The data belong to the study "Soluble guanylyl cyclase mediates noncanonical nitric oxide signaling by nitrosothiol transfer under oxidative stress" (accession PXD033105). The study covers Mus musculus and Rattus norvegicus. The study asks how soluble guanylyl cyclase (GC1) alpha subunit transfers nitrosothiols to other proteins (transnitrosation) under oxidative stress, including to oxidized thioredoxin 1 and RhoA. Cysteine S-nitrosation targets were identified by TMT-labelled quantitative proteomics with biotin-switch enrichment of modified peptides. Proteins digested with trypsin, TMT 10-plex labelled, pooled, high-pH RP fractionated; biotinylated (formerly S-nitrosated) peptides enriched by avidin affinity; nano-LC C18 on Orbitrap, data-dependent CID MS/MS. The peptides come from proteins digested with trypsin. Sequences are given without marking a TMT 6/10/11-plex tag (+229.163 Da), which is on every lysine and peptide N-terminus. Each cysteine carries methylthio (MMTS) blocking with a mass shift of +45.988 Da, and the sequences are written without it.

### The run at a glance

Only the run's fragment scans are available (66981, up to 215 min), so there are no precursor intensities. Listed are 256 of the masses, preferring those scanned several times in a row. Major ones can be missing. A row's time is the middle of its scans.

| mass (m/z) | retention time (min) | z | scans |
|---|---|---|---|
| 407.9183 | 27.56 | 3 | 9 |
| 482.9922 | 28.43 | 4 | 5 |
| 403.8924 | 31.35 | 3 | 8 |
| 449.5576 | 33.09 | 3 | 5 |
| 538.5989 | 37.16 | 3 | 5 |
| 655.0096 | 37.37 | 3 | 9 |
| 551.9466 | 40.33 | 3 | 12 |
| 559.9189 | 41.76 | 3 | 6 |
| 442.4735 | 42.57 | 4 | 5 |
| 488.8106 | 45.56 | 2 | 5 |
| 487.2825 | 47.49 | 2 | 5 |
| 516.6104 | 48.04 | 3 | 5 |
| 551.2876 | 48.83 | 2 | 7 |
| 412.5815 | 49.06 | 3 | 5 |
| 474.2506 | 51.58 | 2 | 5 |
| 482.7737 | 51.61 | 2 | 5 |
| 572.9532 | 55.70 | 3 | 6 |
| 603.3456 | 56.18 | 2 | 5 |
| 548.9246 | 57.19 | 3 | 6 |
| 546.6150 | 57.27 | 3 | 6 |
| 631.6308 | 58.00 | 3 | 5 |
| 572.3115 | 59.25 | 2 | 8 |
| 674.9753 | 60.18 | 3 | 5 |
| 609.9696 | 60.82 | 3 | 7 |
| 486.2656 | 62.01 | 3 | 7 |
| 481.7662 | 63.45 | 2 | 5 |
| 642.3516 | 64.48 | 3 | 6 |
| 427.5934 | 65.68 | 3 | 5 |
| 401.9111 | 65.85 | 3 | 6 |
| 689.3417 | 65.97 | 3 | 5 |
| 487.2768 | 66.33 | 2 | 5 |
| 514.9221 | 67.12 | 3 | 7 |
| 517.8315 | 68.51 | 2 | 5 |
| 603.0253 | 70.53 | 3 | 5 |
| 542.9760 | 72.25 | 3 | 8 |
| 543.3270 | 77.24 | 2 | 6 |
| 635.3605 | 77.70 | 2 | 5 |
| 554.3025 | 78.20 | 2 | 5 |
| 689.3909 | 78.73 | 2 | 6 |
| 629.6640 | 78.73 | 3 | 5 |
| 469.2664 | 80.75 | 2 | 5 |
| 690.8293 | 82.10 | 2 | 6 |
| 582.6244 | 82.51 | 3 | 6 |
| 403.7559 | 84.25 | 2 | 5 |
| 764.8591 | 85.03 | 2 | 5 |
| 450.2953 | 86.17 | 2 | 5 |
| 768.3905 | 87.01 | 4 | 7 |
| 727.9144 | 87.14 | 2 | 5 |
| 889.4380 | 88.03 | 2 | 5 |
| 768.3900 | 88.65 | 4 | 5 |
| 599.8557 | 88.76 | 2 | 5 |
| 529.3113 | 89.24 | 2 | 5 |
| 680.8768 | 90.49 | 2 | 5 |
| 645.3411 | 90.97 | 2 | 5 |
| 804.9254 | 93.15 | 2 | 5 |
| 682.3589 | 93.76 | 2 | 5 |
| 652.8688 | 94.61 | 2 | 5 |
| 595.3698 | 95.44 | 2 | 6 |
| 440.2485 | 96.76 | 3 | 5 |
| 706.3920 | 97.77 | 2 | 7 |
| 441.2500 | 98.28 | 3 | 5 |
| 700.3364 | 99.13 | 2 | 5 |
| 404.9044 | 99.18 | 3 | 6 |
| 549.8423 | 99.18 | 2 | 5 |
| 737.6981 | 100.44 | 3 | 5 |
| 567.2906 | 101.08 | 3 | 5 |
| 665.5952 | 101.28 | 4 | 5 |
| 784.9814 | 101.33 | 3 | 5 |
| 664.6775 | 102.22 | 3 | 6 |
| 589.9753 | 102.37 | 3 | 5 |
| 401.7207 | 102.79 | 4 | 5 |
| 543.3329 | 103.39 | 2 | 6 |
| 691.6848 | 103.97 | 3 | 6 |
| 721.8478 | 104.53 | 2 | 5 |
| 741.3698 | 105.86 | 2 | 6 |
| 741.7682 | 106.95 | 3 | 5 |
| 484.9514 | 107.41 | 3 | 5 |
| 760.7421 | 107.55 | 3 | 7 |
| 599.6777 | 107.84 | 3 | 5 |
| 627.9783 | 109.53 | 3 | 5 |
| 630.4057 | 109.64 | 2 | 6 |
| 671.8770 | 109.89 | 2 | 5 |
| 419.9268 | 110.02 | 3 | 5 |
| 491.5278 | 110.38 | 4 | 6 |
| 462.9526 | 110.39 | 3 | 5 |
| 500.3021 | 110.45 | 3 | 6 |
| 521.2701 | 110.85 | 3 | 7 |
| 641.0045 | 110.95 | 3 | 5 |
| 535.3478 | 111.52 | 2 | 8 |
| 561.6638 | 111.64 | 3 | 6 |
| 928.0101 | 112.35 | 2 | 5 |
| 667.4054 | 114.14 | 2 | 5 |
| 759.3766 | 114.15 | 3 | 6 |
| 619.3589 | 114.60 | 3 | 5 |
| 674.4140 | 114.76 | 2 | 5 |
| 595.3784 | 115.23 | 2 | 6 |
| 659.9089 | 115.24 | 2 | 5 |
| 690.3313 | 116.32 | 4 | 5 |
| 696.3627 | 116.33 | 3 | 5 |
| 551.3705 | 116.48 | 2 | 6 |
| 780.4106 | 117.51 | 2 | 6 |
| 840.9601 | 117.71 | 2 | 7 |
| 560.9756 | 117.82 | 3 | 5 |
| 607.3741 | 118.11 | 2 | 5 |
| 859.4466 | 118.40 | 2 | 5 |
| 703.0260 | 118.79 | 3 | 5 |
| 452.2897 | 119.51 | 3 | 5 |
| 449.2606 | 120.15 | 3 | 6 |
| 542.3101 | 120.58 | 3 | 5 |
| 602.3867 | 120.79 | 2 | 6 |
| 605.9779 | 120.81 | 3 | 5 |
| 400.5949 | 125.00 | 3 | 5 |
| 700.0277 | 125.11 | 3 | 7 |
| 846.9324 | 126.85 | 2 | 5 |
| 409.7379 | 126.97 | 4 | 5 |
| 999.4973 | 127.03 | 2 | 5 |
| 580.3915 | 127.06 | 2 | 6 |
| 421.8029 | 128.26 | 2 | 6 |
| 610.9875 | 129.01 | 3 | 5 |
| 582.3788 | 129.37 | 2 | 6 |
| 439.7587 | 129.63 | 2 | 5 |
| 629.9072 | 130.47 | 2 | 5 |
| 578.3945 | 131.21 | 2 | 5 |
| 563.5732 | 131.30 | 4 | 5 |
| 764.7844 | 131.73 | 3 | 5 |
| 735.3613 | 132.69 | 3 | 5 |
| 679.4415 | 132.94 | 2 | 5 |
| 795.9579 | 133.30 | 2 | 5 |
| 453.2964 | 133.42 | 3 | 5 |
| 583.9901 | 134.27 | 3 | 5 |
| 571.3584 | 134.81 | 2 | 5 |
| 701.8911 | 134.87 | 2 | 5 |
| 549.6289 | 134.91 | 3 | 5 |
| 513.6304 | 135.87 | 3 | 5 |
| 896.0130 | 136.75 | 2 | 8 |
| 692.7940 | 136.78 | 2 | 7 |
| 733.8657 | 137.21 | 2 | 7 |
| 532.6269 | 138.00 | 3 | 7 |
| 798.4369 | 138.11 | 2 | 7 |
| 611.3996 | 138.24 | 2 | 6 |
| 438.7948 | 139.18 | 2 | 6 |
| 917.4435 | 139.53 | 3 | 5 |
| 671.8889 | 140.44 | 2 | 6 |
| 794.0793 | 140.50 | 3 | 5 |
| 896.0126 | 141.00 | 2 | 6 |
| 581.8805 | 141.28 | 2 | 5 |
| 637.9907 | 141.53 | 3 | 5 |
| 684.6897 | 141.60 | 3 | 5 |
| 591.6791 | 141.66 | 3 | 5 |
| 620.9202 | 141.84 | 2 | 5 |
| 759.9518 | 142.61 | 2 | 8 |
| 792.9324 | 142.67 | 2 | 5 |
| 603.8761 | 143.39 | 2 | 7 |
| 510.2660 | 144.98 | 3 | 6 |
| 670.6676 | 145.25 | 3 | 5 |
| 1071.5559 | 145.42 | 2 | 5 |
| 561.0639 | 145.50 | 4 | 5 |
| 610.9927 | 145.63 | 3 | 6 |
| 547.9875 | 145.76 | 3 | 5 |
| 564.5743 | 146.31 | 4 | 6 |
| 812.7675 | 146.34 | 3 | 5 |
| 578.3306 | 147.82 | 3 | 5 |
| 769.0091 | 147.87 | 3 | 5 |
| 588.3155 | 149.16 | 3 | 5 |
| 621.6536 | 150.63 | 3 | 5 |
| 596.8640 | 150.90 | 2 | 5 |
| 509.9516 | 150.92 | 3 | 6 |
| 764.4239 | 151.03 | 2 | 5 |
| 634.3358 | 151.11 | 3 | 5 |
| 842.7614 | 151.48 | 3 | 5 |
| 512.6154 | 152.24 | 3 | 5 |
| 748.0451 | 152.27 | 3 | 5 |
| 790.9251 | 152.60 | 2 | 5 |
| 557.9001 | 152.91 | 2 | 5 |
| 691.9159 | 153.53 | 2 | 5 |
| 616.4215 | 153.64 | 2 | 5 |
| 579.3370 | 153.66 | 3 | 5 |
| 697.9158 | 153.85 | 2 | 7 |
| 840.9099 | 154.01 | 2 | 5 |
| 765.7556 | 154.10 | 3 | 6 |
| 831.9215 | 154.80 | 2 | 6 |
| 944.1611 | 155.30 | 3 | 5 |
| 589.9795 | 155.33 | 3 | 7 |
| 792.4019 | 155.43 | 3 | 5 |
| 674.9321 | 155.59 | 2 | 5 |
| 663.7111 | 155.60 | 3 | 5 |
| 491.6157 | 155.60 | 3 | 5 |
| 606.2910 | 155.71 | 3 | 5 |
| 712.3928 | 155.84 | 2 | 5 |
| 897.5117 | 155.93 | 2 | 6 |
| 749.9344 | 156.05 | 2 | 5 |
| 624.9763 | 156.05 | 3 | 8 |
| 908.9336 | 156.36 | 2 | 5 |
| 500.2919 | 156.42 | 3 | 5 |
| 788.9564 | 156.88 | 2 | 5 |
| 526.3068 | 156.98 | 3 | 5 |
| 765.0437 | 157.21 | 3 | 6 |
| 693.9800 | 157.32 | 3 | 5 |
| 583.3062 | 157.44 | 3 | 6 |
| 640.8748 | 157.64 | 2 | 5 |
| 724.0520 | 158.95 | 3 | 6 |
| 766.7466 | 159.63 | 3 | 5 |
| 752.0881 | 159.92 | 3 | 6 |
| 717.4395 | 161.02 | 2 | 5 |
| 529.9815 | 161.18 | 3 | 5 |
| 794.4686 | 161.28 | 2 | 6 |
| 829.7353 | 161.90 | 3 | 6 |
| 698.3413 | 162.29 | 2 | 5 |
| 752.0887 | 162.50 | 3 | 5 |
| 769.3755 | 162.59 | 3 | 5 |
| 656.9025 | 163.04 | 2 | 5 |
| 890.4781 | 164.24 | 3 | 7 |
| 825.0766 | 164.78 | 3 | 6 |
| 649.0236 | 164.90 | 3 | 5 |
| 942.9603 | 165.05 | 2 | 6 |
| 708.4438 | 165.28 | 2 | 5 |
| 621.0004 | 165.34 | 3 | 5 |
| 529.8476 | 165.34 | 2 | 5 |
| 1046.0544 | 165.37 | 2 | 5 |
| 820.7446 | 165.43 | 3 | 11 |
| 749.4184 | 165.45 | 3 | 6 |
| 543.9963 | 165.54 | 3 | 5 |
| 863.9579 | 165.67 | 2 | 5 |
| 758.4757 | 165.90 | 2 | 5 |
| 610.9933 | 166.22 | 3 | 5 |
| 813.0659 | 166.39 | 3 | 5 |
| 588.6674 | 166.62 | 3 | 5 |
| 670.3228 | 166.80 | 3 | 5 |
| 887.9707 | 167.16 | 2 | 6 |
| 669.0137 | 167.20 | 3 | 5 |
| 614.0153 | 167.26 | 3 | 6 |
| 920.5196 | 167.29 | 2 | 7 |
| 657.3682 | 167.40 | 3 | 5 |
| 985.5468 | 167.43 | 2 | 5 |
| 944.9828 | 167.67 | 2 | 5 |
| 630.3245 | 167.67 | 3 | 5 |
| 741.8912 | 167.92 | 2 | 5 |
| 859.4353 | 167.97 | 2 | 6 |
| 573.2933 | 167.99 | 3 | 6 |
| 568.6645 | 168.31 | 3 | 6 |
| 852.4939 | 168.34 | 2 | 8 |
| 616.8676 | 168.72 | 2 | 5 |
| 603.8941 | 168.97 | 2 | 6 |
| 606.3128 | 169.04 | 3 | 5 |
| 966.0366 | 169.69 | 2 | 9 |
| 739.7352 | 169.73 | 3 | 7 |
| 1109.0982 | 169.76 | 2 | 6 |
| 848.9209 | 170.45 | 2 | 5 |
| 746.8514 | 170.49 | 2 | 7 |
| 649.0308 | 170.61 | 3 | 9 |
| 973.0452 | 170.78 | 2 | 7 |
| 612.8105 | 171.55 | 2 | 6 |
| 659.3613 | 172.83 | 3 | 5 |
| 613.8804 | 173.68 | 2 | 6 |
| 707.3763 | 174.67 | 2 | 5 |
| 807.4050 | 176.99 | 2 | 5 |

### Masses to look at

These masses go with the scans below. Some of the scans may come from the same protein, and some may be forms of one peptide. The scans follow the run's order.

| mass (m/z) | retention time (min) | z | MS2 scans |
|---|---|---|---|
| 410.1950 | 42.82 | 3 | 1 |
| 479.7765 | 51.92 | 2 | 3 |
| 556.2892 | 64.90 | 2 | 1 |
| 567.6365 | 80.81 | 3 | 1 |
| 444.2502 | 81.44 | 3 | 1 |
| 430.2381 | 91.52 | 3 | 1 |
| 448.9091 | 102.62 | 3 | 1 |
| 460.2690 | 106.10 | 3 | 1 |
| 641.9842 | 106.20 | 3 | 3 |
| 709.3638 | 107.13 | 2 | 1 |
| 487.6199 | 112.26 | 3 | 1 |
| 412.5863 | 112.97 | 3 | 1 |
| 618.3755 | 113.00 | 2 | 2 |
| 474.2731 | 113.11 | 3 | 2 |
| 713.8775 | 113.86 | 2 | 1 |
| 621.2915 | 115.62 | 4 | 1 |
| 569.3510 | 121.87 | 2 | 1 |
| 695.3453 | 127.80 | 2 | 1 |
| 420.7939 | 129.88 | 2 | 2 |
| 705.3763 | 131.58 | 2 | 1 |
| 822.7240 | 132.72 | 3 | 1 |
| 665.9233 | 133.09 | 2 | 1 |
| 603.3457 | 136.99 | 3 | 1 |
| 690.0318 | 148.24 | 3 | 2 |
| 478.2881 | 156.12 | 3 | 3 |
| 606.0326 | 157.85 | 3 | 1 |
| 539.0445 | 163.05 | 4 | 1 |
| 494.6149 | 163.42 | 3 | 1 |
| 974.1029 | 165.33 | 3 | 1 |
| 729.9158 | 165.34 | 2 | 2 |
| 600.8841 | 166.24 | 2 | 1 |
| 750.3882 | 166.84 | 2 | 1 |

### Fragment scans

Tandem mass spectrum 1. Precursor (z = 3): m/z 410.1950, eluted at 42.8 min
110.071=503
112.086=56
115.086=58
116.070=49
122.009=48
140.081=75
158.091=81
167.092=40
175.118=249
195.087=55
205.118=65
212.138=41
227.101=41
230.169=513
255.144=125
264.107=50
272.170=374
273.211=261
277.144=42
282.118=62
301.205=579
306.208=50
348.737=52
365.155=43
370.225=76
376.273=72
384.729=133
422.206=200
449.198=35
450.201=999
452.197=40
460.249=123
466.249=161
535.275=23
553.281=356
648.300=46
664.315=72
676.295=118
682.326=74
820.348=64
Ranking: {"ACPESGHPR": 0.99}
From: SID1 transmembrane family member 2 (Sidt2, D3ZEH5, Rattus norvegicus)
Annotation:
110.07: imm(H)
112.09: imm(R-NH3)
158.09: y1-NH3
167.09: int. GH-CO
175.12: y1
195.09: int. GH
205.12: y3(2+)
227.10: int. PE
230.17: tag ion
255.14: y2-NH3
264.11: int. SGH-H2O
272.17: y2
273.21: a1
277.14: y5(2+)
282.12: int. SGH
301.21: b1
422.21: a2
450.20: b2
466.25: y4
535.28: y5-H2O
553.28: y5
648.30: a4
664.32: y6-H2O
676.30: b4
682.33: y6
820.35: b6

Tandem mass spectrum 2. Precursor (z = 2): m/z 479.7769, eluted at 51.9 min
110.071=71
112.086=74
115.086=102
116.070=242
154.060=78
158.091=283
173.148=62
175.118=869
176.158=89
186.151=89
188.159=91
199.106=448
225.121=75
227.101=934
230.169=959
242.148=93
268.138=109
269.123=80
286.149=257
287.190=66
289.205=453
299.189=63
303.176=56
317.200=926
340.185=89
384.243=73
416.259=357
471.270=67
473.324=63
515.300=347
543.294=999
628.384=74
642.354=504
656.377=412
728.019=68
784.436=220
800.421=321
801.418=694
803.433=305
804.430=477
Ranking: unidentified

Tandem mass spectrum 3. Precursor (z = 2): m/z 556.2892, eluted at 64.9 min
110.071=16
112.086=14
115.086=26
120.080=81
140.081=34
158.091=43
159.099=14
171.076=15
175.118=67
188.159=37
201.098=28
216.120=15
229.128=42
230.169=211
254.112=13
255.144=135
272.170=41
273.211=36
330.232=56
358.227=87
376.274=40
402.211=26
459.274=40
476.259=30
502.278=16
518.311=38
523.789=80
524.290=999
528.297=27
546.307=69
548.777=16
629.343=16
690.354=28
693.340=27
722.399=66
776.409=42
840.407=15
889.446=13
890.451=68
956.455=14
Ranking: {"QTSM(ox)FPR": 0.99}
From: Aspartate--tRNA ligase, cytoplasmic (Dars1, P15178, Rattus norvegicus)
Annotation:
112.09: imm(R-NH3)
120.08: imm(F)
158.09: y1-NH3
175.12: y1
230.17: tag ion
255.14: y2-NH3
272.17: y2
330.23: a1
358.23: b1
402.21: y3-NH3
459.27: b2
502.28: y4-CH4SO
518.31: a3
524.29: p-CH4SO(2+)
528.30: b3-H2O
546.31: b3
629.34: b4-CH4SO
690.35: y6-CH4SO
693.34: b4
776.41: b5-CH4SO
840.41: b5

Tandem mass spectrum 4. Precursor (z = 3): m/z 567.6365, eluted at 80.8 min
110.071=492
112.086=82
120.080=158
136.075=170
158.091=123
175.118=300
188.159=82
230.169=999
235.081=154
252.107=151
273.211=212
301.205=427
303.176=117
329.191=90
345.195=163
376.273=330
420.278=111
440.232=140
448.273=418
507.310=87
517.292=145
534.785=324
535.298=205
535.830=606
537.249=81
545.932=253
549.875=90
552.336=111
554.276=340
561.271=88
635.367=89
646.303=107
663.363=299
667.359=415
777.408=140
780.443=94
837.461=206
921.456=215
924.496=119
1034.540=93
Ranking: {"AFSQNSGLINHQR": 0.99}
From: Zinc finger protein 24 (Znf24, Q7TNK3, Rattus norvegicus)
Annotation:
110.07: imm(H)
112.09: imm(R-NH3)
120.08: imm(F)
158.09: y1-NH3
175.12: y1
230.17: tag ion
252.11: int. NH
273.21: a1
301.21: b1
303.18: y2
420.28: a2
440.23: y3
448.27: b2
507.31: a3
517.29: b3-H2O
537.25: y4-NH3
554.28: y4
635.37: a4
663.36: b4
667.36: y5
777.41: b5
780.44: y6
837.46: y7
921.46: b7
924.50: y8
1034.54: b8

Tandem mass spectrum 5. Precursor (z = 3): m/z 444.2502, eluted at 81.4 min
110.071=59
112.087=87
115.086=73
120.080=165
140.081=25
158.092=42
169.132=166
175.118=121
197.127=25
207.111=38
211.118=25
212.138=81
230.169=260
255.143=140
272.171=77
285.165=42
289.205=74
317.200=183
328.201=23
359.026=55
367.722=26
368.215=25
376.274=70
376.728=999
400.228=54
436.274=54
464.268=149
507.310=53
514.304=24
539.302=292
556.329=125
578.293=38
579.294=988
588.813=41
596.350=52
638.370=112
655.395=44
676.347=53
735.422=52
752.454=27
Ranking: {"SFDPVGARPR": 0.99}
From: SID1 transmembrane family member 2 (Sidt2, D3ZEH5, Rattus norvegicus)
Annotation:
112.09: imm(R-NH3)
120.08: imm(F)
158.09: y1-NH3
169.13: int. PV-CO
175.12: y1
197.13: int. PV
230.17: tag ion
255.14: y2-NH3
272.17: y2
285.17: int. GAR
289.21: a1
317.20: b1
328.20: y6(2+)
368.22: y7-NH3(2+)
376.73: y7(2+)
436.27: a2
464.27: b2
539.30: y5-NH3
556.33: y5
579.29: b3
638.37: y6-NH3
655.40: y6
676.35: b4
735.42: y7-NH3
752.45: y7

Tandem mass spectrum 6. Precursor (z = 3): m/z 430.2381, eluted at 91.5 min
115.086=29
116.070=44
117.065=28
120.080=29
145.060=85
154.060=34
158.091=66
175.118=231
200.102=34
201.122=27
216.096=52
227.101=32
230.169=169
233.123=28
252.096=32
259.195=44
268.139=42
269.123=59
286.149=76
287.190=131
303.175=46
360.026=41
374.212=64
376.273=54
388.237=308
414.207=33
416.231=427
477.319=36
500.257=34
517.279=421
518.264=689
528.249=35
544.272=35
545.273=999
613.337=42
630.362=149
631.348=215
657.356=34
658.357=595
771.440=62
Ranking: {"GEEILSGAQR": 0.99}
From: Aspartate--tRNA ligase, cytoplasmic (Dars1, P15178, Rattus norvegicus)
Annotation:
117.07: int. SG-CO
145.06: int. SG
158.09: y1-NH3
175.12: y1
200.10: int. AQ
201.12: int. LS
216.10: int. SGA
230.17: tag ion
259.20: a1
286.15: y2-NH3
287.19: b1
303.18: y2
374.21: y3
388.24: a2
414.21: y4-NH3
416.23: b2
500.26: y5-H2O
517.28: a3
518.26: y5
545.27: b3
613.34: y6-H2O
630.36: a4
631.35: y6
658.36: b4
771.44: b5

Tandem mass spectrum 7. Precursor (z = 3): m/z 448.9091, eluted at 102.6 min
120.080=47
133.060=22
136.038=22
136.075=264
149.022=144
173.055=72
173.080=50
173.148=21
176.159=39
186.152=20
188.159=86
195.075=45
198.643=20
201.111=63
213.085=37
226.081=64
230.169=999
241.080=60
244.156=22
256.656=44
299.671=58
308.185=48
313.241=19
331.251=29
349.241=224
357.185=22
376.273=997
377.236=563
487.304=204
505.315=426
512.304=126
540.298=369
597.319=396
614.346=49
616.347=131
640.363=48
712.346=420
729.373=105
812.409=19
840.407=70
Ranking: {"FYGDQEK": 0.99}
From: Calreticulin (Calr, P18418, Rattus norvegicus)
Annotation:
120.08: imm(F)
136.08: imm(Y)
173.06: int. GD
230.17: tag ion
244.16: y2-H2O(2+)
308.19: y3-H2O(2+)
349.24: a1
376.27: y1
377.24: b1
487.30: y2-H2O
505.32: y2
512.30: a2
540.30: b2
597.32: b3
616.35: y3-NH3
712.35: b4
812.41: a5
840.41: b5

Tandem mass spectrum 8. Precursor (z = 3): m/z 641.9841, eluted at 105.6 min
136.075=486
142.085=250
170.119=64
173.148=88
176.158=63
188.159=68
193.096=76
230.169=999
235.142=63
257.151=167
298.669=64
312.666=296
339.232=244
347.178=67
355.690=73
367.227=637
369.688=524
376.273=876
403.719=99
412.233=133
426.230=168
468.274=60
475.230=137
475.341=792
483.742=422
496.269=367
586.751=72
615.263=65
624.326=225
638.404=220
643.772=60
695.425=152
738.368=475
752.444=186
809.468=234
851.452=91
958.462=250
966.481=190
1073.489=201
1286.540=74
Ranking: {"HEQNIDCGGGYVK": 0.99}
From: Calreticulin (Calr, P18418, Rattus norvegicus)
Annotation:
136.08: imm(Y)
230.17: tag ion
312.67: b3(2+)
339.23: a1
367.23: b1
369.69: b4(2+)
376.27: y1
426.23: b5(2+)
468.27: a2
475.23: b6-NH3(2+)
475.34: y2
483.74: b6(2+)
496.27: b2
586.75: b8(2+)
615.26: b9(2+)
624.33: b3
638.40: y3
643.77: b10(2+)
695.43: y4
738.37: b4
752.44: y5
809.47: y6
851.45: b5
958.46: y7
966.48: b6
1073.49: y8
1286.54: b10

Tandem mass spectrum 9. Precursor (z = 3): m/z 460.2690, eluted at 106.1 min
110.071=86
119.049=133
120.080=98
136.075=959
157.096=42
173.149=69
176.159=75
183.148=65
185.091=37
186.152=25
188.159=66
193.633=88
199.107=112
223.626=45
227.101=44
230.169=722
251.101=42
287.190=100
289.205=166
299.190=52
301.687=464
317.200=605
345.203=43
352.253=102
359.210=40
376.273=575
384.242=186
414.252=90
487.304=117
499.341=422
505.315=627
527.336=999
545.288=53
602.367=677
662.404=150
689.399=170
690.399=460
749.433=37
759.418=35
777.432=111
Ranking: {"M(ox)LLSSPEK": 0.85, "RMLM(ox)PEK": 0.05}
The fragments do not clearly separate these candidates.
From: C2H2-type domain-containing protein (Zfp454, Q8BIK0, Mus musculus)
Annotation under the best match:
230.17: tag ion
301.69: y3(2+)
345.20: y4(2+)
376.27: y1
487.30: y2-H2O
505.32: y2
602.37: y3
662.40: a4
689.40: y4
690.40: b4
749.43: a5
759.42: b5-H2O
777.43: b5

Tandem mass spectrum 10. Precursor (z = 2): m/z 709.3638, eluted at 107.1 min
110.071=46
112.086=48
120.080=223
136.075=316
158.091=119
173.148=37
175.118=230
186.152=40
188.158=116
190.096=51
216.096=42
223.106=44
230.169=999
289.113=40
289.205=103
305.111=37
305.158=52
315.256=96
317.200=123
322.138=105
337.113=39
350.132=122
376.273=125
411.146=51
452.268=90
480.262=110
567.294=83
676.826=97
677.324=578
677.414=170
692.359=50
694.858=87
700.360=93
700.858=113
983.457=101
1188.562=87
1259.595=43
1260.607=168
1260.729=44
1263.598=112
Ranking: {"SYSQSSNLFR": 0.99}
From: Zinc finger protein 24 (Znf24, Q7TNK3, Rattus norvegicus)
Annotation:
112.09: imm(R-NH3)
120.08: imm(F)
136.08: imm(Y)
158.09: y1-NH3
175.12: y1
230.17: tag ion
289.11: int. SSN
289.21: a1
305.16: y2-NH3
317.20: b1
452.27: a2
480.26: b2
567.29: b3
700.36: p-H2O(2+)
700.86: p-H2O(2+) 13C
983.46: b7

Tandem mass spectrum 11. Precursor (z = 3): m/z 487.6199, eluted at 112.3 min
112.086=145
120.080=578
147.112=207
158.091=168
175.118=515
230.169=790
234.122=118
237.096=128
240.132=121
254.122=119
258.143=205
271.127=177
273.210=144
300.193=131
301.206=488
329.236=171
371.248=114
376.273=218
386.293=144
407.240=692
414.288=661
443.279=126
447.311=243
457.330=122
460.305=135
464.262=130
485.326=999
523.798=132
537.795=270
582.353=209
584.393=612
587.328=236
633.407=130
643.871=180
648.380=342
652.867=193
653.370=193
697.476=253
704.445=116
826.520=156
Ranking: {"VNRVDNFVLR": 0.99}
From: SID1 transmembrane family member 2 (Sidt2, D3ZEH5, Rattus norvegicus)
Annotation:
112.09: imm(R-NH3)
120.08: imm(F)
158.09: y1-NH3
175.12: y1
230.17: tag ion
300.19: b3(2+)
329.24: b1
407.24: b5(2+)
443.28: b2
464.26: b6(2+)
537.80: b7(2+)
582.35: b3-NH3
587.33: b8(2+)
643.87: b9(2+)
648.38: y5

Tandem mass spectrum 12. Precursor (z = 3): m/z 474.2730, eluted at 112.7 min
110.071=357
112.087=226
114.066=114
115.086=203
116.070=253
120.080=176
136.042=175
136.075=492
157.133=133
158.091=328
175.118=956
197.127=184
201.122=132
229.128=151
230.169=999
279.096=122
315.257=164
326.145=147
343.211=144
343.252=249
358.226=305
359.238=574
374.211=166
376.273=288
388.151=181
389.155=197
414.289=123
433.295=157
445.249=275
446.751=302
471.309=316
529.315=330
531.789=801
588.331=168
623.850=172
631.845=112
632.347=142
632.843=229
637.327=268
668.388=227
Ranking: {"IADRVYDIAR": 0.99}
From: Arginine-hydroxylase NDUFAF5, mitochondrial (Ndufaf5, B2GV71, Rattus norvegicus)
Annotation:
112.09: imm(R-NH3)
136.08: imm(Y)
158.09: y1-NH3
175.12: y1
229.13: y2-NH3
230.17: tag ion
279.10: int. YD
315.26: a1
343.21: b4(2+)
343.25: b1
359.24: y3
414.29: b2
446.75: y7(2+)
529.32: b3
531.79: b7(2+)
588.33: b8(2+)
623.85: b9(2+)
637.33: y5
668.39: b4-NH3

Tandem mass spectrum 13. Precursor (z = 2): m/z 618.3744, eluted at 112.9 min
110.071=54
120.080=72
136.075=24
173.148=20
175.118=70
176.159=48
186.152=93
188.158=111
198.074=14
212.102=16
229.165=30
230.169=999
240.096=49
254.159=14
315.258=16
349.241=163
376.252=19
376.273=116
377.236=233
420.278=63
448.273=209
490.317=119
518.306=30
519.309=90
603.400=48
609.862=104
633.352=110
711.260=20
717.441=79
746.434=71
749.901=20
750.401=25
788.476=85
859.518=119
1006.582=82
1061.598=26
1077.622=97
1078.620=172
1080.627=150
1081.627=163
Ranking: {"FAANINK": 0.99}
From: Aspartate--tRNA ligase, cytoplasmic (Dars1, P15178, Rattus norvegicus)
Annotation:
120.08: imm(F)
230.17: tag ion
349.24: a1
376.27: y1
377.24: b1
420.28: a2
448.27: b2
490.32: y2
519.31: b3
603.40: y3
609.86: p-NH3(2+)
633.35: b4
717.44: y4
746.43: b5
788.48: y5
859.52: y6

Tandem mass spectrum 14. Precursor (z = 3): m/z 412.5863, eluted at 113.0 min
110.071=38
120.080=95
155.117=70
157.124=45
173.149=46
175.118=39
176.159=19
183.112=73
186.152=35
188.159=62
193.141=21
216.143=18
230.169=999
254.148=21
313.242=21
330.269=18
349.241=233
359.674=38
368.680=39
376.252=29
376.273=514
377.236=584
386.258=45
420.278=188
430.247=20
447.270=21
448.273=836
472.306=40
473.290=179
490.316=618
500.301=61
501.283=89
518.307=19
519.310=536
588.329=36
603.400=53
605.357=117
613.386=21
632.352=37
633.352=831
Same neutral mass as scan 13, at another charge and at about the same time. The peaks in common include that scan's b1, b2, b3, b4, y1, y2 and y3.
Ranking: {"FAANINK": 0.99}
From: Aspartate--tRNA ligase, cytoplasmic (Dars1, P15178, Rattus norvegicus)
Annotation:
120.08: imm(F)
230.17: tag ion
349.24: a1
376.27: y1
377.24: b1
420.28: a2
448.27: b2
472.31: y2-H2O
473.29: y2-NH3
490.32: y2
519.31: b3
603.40: y3
605.36: a4
633.35: b4

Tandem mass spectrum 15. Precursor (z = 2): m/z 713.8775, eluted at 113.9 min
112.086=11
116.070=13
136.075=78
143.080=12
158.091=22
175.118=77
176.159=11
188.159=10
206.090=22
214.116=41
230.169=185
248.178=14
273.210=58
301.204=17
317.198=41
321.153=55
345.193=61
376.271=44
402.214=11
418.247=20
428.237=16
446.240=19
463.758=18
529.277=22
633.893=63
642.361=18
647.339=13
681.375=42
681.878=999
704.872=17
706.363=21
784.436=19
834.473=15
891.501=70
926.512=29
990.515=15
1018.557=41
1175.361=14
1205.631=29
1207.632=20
Ranking: {"DTM(ox)LAAAAVYR": 0.99}
From: Arginine-hydroxylase NDUFAF5, mitochondrial (Ndufaf5, B2GV71, Rattus norvegicus)
Annotation:
112.09: imm(R-NH3)
136.08: imm(Y)
158.09: y1-NH3
175.12: y1
230.17: tag ion
317.20: a1
321.15: y2-NH3
345.19: b1
418.25: a2
428.24: b2-H2O
446.24: b2
529.28: b3-CH4SO
642.36: b4-CH4SO
681.88: p-CH4SO(2+)
704.87: p-H2O(2+)
706.36: b4
784.44: b6-CH4SO
834.47: y8
926.51: b8-CH4SO
990.52: b8
1018.56: y10-CH4SO

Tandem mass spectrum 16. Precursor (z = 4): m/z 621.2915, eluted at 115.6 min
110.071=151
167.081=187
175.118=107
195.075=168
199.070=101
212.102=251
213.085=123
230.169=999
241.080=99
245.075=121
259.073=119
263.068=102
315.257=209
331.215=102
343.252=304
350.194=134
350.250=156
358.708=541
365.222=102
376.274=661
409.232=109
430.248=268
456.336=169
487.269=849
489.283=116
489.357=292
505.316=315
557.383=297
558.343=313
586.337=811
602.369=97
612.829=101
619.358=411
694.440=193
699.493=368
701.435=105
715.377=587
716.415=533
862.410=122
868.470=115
Ranking: {"EAGVEM(ox)DDEEDLSTPNEK": 0.99}
From: Aspartate--tRNA ligase, cytoplasmic (Dars1, P15178, Rattus norvegicus)
Annotation:
212.10: int. PN
230.17: tag ion
245.08: int. DE
263.07: int. M(ox)D
331.22: a1
350.19: y4-NH3(2+)
358.71: y4(2+)
376.27: y1
409.23: y5(2+)
430.25: b2
487.27: b3
505.32: y2
558.34: a4
586.34: b4
619.36: y3
715.38: b5
716.42: y4
862.41: b6

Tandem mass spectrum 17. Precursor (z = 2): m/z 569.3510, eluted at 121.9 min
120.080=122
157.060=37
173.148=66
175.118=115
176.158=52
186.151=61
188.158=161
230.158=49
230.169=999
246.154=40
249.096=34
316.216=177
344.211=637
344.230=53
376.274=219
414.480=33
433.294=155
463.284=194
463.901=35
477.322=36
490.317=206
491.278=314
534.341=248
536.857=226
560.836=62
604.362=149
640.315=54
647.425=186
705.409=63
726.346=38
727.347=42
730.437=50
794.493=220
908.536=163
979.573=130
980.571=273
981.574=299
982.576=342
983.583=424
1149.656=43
Ranking: {"GGFTLGK": 0.50, "GGFLTGK": 0.40}
The peaks leave doubt about the order of one residue pair.
From: FAD-dependent oxidoreductase domain containing 1 (Foxred1, D6RCV5, Mus musculus), if the peptide is right
Annotation under the best match:
120.08: imm(F)
230.17: tag ion
316.22: a2
344.21: b2
376.27: y1
433.29: y2
463.28: a3
491.28: b3
560.84: p-NH3(2+)
647.43: y4
705.41: b5
794.49: y5

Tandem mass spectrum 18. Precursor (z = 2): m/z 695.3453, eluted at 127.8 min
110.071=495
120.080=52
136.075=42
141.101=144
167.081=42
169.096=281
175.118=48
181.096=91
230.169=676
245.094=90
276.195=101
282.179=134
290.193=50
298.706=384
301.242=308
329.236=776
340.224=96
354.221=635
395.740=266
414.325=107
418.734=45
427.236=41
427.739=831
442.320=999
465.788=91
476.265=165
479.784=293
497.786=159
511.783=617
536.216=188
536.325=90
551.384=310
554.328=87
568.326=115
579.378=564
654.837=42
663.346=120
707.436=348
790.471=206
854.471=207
Ranking: {"VLHQM(ox)PALCS": 0.99}
From: Cytosolic Fe-S cluster assembly factor NUBP2 (Nubp2, Q68FS1, Rattus norvegicus)
Annotation:
110.07: imm(H)
141.10: int. PA-CO
169.10: int. PA
230.17: tag ion
245.09: int. M(ox)P
282.18: int. PAL
301.24: a1
329.24: b1
414.33: a2
418.73: b5-H2O(2+)
427.74: b5(2+)
442.32: b2
476.27: b6(2+)
511.78: b7(2+)
536.22: y5
551.38: a3
568.33: b8(2+)
579.38: b3
663.35: p-CH4SO(2+)
707.44: b4
790.47: b5-CH4SO
854.47: b5

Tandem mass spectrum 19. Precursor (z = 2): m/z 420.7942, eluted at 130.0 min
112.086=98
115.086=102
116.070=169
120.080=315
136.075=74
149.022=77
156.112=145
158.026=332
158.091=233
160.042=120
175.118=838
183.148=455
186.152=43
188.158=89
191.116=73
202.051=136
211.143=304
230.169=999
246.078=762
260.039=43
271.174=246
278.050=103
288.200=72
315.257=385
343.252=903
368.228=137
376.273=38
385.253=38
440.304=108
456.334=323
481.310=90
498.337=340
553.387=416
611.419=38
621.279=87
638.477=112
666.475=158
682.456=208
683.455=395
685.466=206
Ranking: unassigned

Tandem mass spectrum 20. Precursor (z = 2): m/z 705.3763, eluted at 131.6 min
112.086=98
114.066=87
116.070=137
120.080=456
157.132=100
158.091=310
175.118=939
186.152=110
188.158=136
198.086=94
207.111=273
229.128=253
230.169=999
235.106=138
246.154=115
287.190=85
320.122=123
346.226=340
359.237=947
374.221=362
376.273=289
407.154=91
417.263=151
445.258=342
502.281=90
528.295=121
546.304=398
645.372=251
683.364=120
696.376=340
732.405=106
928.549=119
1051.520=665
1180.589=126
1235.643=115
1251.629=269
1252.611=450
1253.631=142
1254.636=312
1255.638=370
Ranking: {"GSATVSFGDLAR": 0.99}
From: Arginine-hydroxylase NDUFAF5, mitochondrial (Ndufaf5, B2GV71, Rattus norvegicus)
Annotation:
112.09: imm(R-NH3)
120.08: imm(F)
158.09: y1-NH3
175.12: y1
207.11: int. SF-CO
229.13: y2-NH3
230.17: tag ion
235.11: int. SF
246.15: y2
287.19: b1
320.12: int. FGD
346.23: a2
359.24: y3
374.22: b2
407.15: int. SFGD
417.26: a3
445.26: b3
528.30: b4-H2O
546.30: b4
645.37: b5
696.38: p-H2O(2+)
732.41: b6
1051.52: b9
1235.64: b11

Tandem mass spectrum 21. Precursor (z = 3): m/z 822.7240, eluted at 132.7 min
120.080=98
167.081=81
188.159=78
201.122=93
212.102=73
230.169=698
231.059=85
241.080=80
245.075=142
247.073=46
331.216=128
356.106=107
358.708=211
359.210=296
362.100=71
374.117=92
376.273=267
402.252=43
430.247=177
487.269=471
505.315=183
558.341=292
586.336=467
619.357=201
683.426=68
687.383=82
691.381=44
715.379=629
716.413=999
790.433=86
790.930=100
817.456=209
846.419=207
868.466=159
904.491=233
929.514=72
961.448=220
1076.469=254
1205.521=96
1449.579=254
Relative to scan 16, this peptide measures about 15.99 Da lighter. Shared peaks include that scan's b3, b4, b5, y1, y2, y3, y4 and y4(2+). Moved by the same mass: that scan's b6 to 846.42.
Ranking: {"EAGVEMDDEEDLSTPNEK": 0.99}
From: Aspartate--tRNA ligase, cytoplasmic (Dars1, P15178, Rattus norvegicus)
Annotation:
201.12: int. LS
212.10: int. PN
230.17: tag ion
231.06: int. DD
245.08: int. DE
247.07: int. MD
331.22: a1
356.11: int. DEE-H2O
358.71: y4(2+)
359.21: b1
362.10: int. MDD
374.12: int. DEE
376.27: y1
402.25: a2
430.25: b2
487.27: b3
505.32: y2
558.34: a4
586.34: b4
619.36: y3
687.38: a5
715.38: b5
716.41: y4
817.46: y5
846.42: b6
904.49: y6
961.45: b7
1076.47: b8
1205.52: b9
1449.58: b11

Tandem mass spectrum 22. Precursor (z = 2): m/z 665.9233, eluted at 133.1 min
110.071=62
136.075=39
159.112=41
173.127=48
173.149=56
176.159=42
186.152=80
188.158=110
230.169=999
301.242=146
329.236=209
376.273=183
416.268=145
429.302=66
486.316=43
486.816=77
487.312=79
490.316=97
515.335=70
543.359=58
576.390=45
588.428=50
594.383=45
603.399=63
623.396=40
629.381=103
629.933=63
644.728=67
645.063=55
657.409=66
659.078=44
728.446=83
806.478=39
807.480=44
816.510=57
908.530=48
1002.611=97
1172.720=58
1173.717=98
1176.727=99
Ranking: {"VSVNVLNK": 0.99}
From: SID1 transmembrane family member 2 (Sidt2, D3ZEH5, Rattus norvegicus)
Annotation:
230.17: tag ion
301.24: a1
329.24: b1
376.27: y1
416.27: b2
490.32: y2
515.34: b3
603.40: y3
629.38: b4
657.41: p-NH3(2+)
728.45: b5
816.51: y5
1002.61: y7

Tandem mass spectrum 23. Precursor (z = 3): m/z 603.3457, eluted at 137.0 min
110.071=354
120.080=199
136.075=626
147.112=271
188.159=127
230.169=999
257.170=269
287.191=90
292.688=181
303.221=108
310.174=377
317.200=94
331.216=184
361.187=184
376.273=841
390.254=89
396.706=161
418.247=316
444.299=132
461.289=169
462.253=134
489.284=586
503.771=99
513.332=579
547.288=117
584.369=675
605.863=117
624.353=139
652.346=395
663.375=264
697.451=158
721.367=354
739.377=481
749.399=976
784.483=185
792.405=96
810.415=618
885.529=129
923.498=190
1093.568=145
Ranking: {"STAYSALTSIAHK": 0.99}
From: Cytosolic Fe-S cluster assembly factor NUBP2 (Nubp2, Q68FS1, Rattus norvegicus)
Annotation:
110.07: imm(H)
136.08: imm(Y)
230.17: tag ion
257.17: y2(2+)
292.69: y3(2+)
317.20: b1
376.27: y1
390.25: a2
418.25: b2
461.29: a3
489.28: b3
513.33: y2
584.37: y3
624.35: a4
652.35: b4
697.45: y4
721.37: b5-H2O
739.38: b5
784.48: y5
792.41: b6-H2O
810.42: b6
885.53: y6
923.50: b7
1093.57: b9-H2O

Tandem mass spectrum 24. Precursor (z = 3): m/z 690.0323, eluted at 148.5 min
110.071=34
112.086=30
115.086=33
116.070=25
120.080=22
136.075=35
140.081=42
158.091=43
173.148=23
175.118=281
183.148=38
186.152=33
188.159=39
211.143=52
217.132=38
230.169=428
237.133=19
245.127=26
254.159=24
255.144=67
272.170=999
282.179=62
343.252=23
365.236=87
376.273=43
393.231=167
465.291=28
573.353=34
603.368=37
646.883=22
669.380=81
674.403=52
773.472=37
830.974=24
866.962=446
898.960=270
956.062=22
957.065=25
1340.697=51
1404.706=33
Ranking: {"YPLAVRPFYTM(ox)PDPR": 0.99}
From: Aspartate--tRNA ligase, cytoplasmic (Dars1, P15178, Rattus norvegicus)
Annotation:
112.09: imm(R-NH3)
120.08: imm(F)
136.08: imm(Y)
158.09: y1-NH3
175.12: y1
183.15: int. PL-CO
211.14: int. PL
217.13: int. PF-CO
230.17: tag ion
245.13: int. PF
254.16: y2-H2O
255.14: y2-NH3
272.17: y2
282.18: int. PLA
365.24: a1
393.23: b1
465.29: b6(2+)
603.37: b3
674.40: b4
773.47: b5
898.96: b13(2+)

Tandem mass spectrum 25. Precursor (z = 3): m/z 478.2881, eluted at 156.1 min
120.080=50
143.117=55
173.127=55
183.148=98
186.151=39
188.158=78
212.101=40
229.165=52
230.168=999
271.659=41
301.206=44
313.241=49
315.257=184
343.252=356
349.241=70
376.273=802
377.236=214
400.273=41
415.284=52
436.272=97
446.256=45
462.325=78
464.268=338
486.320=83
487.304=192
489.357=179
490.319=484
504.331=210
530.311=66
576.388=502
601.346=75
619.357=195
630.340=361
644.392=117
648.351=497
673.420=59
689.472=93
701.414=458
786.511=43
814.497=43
Ranking: {"LFPGGLDQK": 0.99}
From: Calreticulin (Calr, P18418, Rattus norvegicus)
Annotation:
120.08: imm(F)
212.10: int. PGG
230.17: tag ion
315.26: a1
343.25: b1
376.27: y1
462.33: a2
486.32: y2-H2O
487.30: y2-NH3
490.32: b2
504.33: y2
601.35: y3-H2O
619.36: y3
644.39: b4
673.42: a5
701.41: b5
814.50: b6

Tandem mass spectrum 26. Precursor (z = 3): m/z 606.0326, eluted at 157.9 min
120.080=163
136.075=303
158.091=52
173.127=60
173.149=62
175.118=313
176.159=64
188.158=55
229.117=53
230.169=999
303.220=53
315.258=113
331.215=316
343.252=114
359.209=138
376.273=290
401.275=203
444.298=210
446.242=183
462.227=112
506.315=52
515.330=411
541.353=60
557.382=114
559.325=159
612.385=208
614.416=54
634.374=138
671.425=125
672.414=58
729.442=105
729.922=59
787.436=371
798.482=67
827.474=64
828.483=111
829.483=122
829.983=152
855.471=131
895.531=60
Ranking: {"ESIIDVEGIVRK": 0.99}
From: Aspartate--tRNA ligase, cytoplasmic (Dars1, P15178, Rattus norvegicus)
Annotation:
230.17: tag ion
331.22: a1
359.21: b1
376.27: y1
401.28: y5(2+)
446.24: b2
515.33: y7(2+)
559.33: b3
614.42: y3-NH3
672.41: b4
729.44: y11(2+)
787.44: b5

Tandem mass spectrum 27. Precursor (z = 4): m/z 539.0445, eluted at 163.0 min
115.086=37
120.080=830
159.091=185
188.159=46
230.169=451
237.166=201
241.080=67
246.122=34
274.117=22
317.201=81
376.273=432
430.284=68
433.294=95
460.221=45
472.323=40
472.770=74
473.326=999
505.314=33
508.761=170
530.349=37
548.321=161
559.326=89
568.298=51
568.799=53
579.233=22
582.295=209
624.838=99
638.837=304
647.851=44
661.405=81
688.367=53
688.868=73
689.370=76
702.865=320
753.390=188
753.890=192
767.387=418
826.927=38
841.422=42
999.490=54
Ranking: {"SLEEGRDFIQEFPK": 0.99}
From: Cytosolic Fe-S cluster assembly factor NUBP2 (Nubp2, Q68FS1, Rattus norvegicus)
Annotation:
120.08: imm(F)
230.17: tag ion
237.17: y2(2+)
317.20: b1
376.27: y1
430.28: b2
473.33: y2
508.76: b7(2+)
559.33: b3
582.30: b8(2+)
638.84: b9(2+)
688.37: b4
702.87: b10(2+)
767.39: b11(2+)
999.49: b7-NH3

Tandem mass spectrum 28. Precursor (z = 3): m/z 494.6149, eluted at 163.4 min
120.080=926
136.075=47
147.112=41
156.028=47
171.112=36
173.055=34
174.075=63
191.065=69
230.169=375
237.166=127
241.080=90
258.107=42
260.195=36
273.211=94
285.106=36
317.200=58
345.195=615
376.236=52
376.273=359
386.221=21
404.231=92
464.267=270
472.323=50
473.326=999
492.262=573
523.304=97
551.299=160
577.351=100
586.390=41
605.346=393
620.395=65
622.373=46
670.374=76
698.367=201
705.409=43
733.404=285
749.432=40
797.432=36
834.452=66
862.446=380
Relative to scan 27, this peptide measures about 671.33 Da lighter. Shared peaks include that scan's y1, y2 and y2(2+).
Ranking: {"DFIQEFPK": 0.99}
From: Cytosolic Fe-S cluster assembly factor NUBP2 (Nubp2, Q68FS1, Rattus norvegicus)
Annotation:
120.08: imm(F)
230.17: tag ion
237.17: y2(2+)
258.11: int. QE
317.20: a1
345.20: b1
376.27: y1
464.27: a2
473.33: y2
492.26: b2
577.35: a3
605.35: b3
620.40: y3
705.41: a4
733.40: b4
749.43: y4
834.45: a5
862.45: b5

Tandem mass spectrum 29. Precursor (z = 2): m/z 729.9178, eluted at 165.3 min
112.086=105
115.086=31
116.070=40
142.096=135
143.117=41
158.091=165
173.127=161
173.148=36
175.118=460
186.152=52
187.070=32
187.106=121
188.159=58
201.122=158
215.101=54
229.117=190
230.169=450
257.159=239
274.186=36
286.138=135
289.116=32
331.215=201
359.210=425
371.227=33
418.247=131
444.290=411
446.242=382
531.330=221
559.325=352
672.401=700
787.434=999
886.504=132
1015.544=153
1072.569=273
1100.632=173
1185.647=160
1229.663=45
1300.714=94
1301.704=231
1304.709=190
Relative to scan 26, the neutral mass is about 357.25 Da lighter. Recurring here: scan 26's b1, b2, b3 and b5.
Ranking: {"ESIIDVEGIVR": 0.99}
From: Aspartate--tRNA ligase, cytoplasmic (Dars1, P15178, Rattus norvegicus)
Annotation:
112.09: imm(R-NH3)
158.09: y1-NH3
173.13: int. SI-CO
175.12: y1
187.07: int. EG
187.11: int. DV-CO
201.12: int. SI
215.10: int. DV
229.12: int. ID
230.17: tag ion
257.16: y2-NH3
274.19: y2
286.14: int. VEG
331.22: a1
359.21: b1
418.25: a2
444.29: y4
446.24: b2
531.33: a3
559.33: b3
787.43: b5
886.50: b6
1015.54: b7
1072.57: b8
1100.63: y10
1185.65: b9

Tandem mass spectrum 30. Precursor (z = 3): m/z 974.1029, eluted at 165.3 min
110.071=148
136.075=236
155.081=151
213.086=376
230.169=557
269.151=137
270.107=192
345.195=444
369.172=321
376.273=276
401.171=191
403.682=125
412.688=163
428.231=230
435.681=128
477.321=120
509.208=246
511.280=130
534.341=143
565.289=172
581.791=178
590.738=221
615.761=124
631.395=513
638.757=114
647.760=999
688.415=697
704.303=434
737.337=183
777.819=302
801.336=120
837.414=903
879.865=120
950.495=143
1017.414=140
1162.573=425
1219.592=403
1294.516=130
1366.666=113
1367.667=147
Ranking: {"DM(ox)HGDSEYNIM(ox)FGPDICGPGTK": 0.99}
From: Calreticulin (Calr, P18418, Rattus norvegicus)
Annotation:
110.07: imm(H)
136.08: imm(Y)
155.08: int. GP
213.09: int. PD
230.17: tag ion
270.11: int. GPD
345.20: b1
376.27: y1
401.17: b5(2+)
428.23: b2-CH4SO
435.68: b6-H2O(2+)
477.32: y2
509.21: b7(2+)
534.34: y3
565.29: b3-CH4SO
581.79: y9(2+)
590.74: b8(2+)
631.40: y4
638.76: b9-H2O(2+)
647.76: b9(2+)
688.42: y5
704.30: b10(2+)
737.34: b5-CH4SO
777.82: b11(2+)
801.34: b5
837.41: y6
879.87: b13(2+)
950.50: y7
1017.41: b7
1162.57: y9
1219.59: y10
1294.52: b9
1366.67: y11
1367.67: y11 13C

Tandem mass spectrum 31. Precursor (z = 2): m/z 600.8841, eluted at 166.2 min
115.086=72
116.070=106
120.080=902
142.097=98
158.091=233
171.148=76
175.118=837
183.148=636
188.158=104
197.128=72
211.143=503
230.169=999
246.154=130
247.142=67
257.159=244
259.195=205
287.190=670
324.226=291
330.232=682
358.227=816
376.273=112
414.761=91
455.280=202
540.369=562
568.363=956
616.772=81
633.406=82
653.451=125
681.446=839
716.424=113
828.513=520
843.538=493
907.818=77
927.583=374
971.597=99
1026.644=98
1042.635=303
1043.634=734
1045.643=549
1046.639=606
Ranking: {"GAPLLFVVR": 0.99}
From: SID1 transmembrane family member 2 (Sidt2, D3ZEH5, Rattus norvegicus)
Annotation:
120.08: imm(F)
158.09: y1-NH3
175.12: y1
183.15: int. PL-CO
211.14: int. PL
230.17: tag ion
247.14: int. FV
257.16: y2-NH3
259.20: a1
287.19: b1
324.23: int. PLL
330.23: a2
358.23: b2
455.28: b3
540.37: a4
568.36: b4
633.41: y5
653.45: a5
681.45: b5
828.51: b6
843.54: y7
927.58: b7
1026.64: b8

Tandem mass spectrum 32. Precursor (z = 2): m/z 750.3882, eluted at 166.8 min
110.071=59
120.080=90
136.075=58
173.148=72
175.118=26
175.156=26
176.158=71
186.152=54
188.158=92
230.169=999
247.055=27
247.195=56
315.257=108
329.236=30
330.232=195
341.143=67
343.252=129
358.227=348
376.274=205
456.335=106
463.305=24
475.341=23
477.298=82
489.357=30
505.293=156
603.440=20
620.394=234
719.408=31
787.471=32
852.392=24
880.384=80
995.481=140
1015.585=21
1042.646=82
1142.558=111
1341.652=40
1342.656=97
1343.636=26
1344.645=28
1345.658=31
Ranking: {"QFPCEPFK": 0.95}
From: Aspartate--tRNA ligase, cytoplasmic (Dars1, P15178, Rattus norvegicus)
Annotation:
120.08: imm(F)
230.17: tag ion
330.23: a1
358.23: b1
376.27: y1
477.30: a2
505.29: b2
620.39: y3
852.39: a5
880.38: b5
995.48: y6
1142.56: y7

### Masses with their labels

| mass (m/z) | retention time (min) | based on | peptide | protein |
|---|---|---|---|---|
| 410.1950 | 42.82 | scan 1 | ACPESGHPR | Sidt2 |
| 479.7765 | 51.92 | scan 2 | unknown | - |
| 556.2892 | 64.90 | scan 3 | QTSM(ox)FPR | Dars1 |
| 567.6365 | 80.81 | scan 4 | AFSQNSGLINHQR | Znf24 |
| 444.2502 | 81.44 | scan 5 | SFDPVGARPR | Sidt2 |
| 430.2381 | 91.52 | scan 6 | GEEILSGAQR | Dars1 |
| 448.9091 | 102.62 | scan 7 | FYGDQEK | Calr |
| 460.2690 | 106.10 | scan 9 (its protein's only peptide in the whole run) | M(ox)LLSSPEK | Zfp454 (rests on one peptide) |
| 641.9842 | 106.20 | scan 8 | HEQNIDCGGGYVK | Calr |
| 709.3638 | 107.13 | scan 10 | SYSQSSNLFR | Znf24 |
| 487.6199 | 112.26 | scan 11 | VNRVDNFVLR | Sidt2 |
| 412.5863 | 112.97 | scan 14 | FAANINK | Dars1 |
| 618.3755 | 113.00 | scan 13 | FAANINK | Dars1 |
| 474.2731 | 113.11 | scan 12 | IADRVYDIAR | Ndufaf5 |
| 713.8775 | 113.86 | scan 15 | DTM(ox)LAAAAVYR | Ndufaf5 |
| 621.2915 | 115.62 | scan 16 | EAGVEM(ox)DDEEDLSTPNEK | Dars1 |
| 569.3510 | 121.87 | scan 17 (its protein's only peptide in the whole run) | GGFTLGK (only a guess) | Foxred1, if the peptide is right (rests on one peptide) |
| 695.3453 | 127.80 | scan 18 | VLHQM(ox)PALCS | Nubp2 |
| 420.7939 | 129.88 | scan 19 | unknown | - |
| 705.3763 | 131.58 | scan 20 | GSATVSFGDLAR | Ndufaf5 |
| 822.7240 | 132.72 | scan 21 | EAGVEMDDEEDLSTPNEK | Dars1 |
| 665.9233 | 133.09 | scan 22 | VSVNVLNK | Sidt2 |
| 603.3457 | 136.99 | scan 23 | STAYSALTSIAHK | Nubp2 |
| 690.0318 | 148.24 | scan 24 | YPLAVRPFYTM(ox)PDPR | Dars1 |
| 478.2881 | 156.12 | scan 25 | LFPGGLDQK | Calr |
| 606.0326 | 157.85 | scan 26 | ESIIDVEGIVRK | Dars1 |
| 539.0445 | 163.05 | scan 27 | SLEEGRDFIQEFPK | Nubp2 |
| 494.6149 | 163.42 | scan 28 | DFIQEFPK | Nubp2 |
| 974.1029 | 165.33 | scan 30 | DM(ox)HGDSEYNIM(ox)FGPDICGPGTK | Calr |
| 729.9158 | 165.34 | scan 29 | ESIIDVEGIVR | Dars1 |
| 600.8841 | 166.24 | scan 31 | GAPLLFVVR | Sidt2 |
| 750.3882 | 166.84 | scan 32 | QFPCEPFK | Dars1 |

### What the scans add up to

- Scans 1, 5, 11, 22 and 31: 5 peptides of SID1 transmembrane family member 2 (Sidt2, D3ZEH5, Rattus norvegicus). These scans cover residues 67-74, 77-85, 148-157, 334-342 and 389-398 of its 832 residues.
- Scans 3, 6, 13, 14, 16, 21, 24, 26, 29 and 32: 8 peptides of Aspartate--tRNA ligase, cytoplasmic (Dars1, P15178, Rattus norvegicus). These scans cover residues 104-122, 331-338, 357-374, 394-408, 422-431 and 488-494 of its 501 residues.
- Scans 4 and 10: 2 peptides of Zinc finger protein 24 (Znf24, Q7TNK3, Rattus norvegicus). These scans cover residues 315-327 and 343-352 of its 368 residues.
- Scans 7, 8, 25 and 30: 4 peptides of Calreticulin (Calr, P18418, Rattus norvegicus). These scans cover residues 56-62 and 99-142 of its 416 residues.
- Scans 12, 15 and 20: 3 peptides of Arginine-hydroxylase NDUFAF5, mitochondrial (Ndufaf5, B2GV71, Rattus norvegicus). These scans cover residues 79-88, 277-287 and 322-333 of its 343 residues.
- Scans 18, 23, 27 and 28: 4 peptides of Cytosolic Fe-S cluster assembly factor NUBP2 (Nubp2, Q68FS1, Rattus norvegicus). These scans cover residues 235-271 of its 271 residues.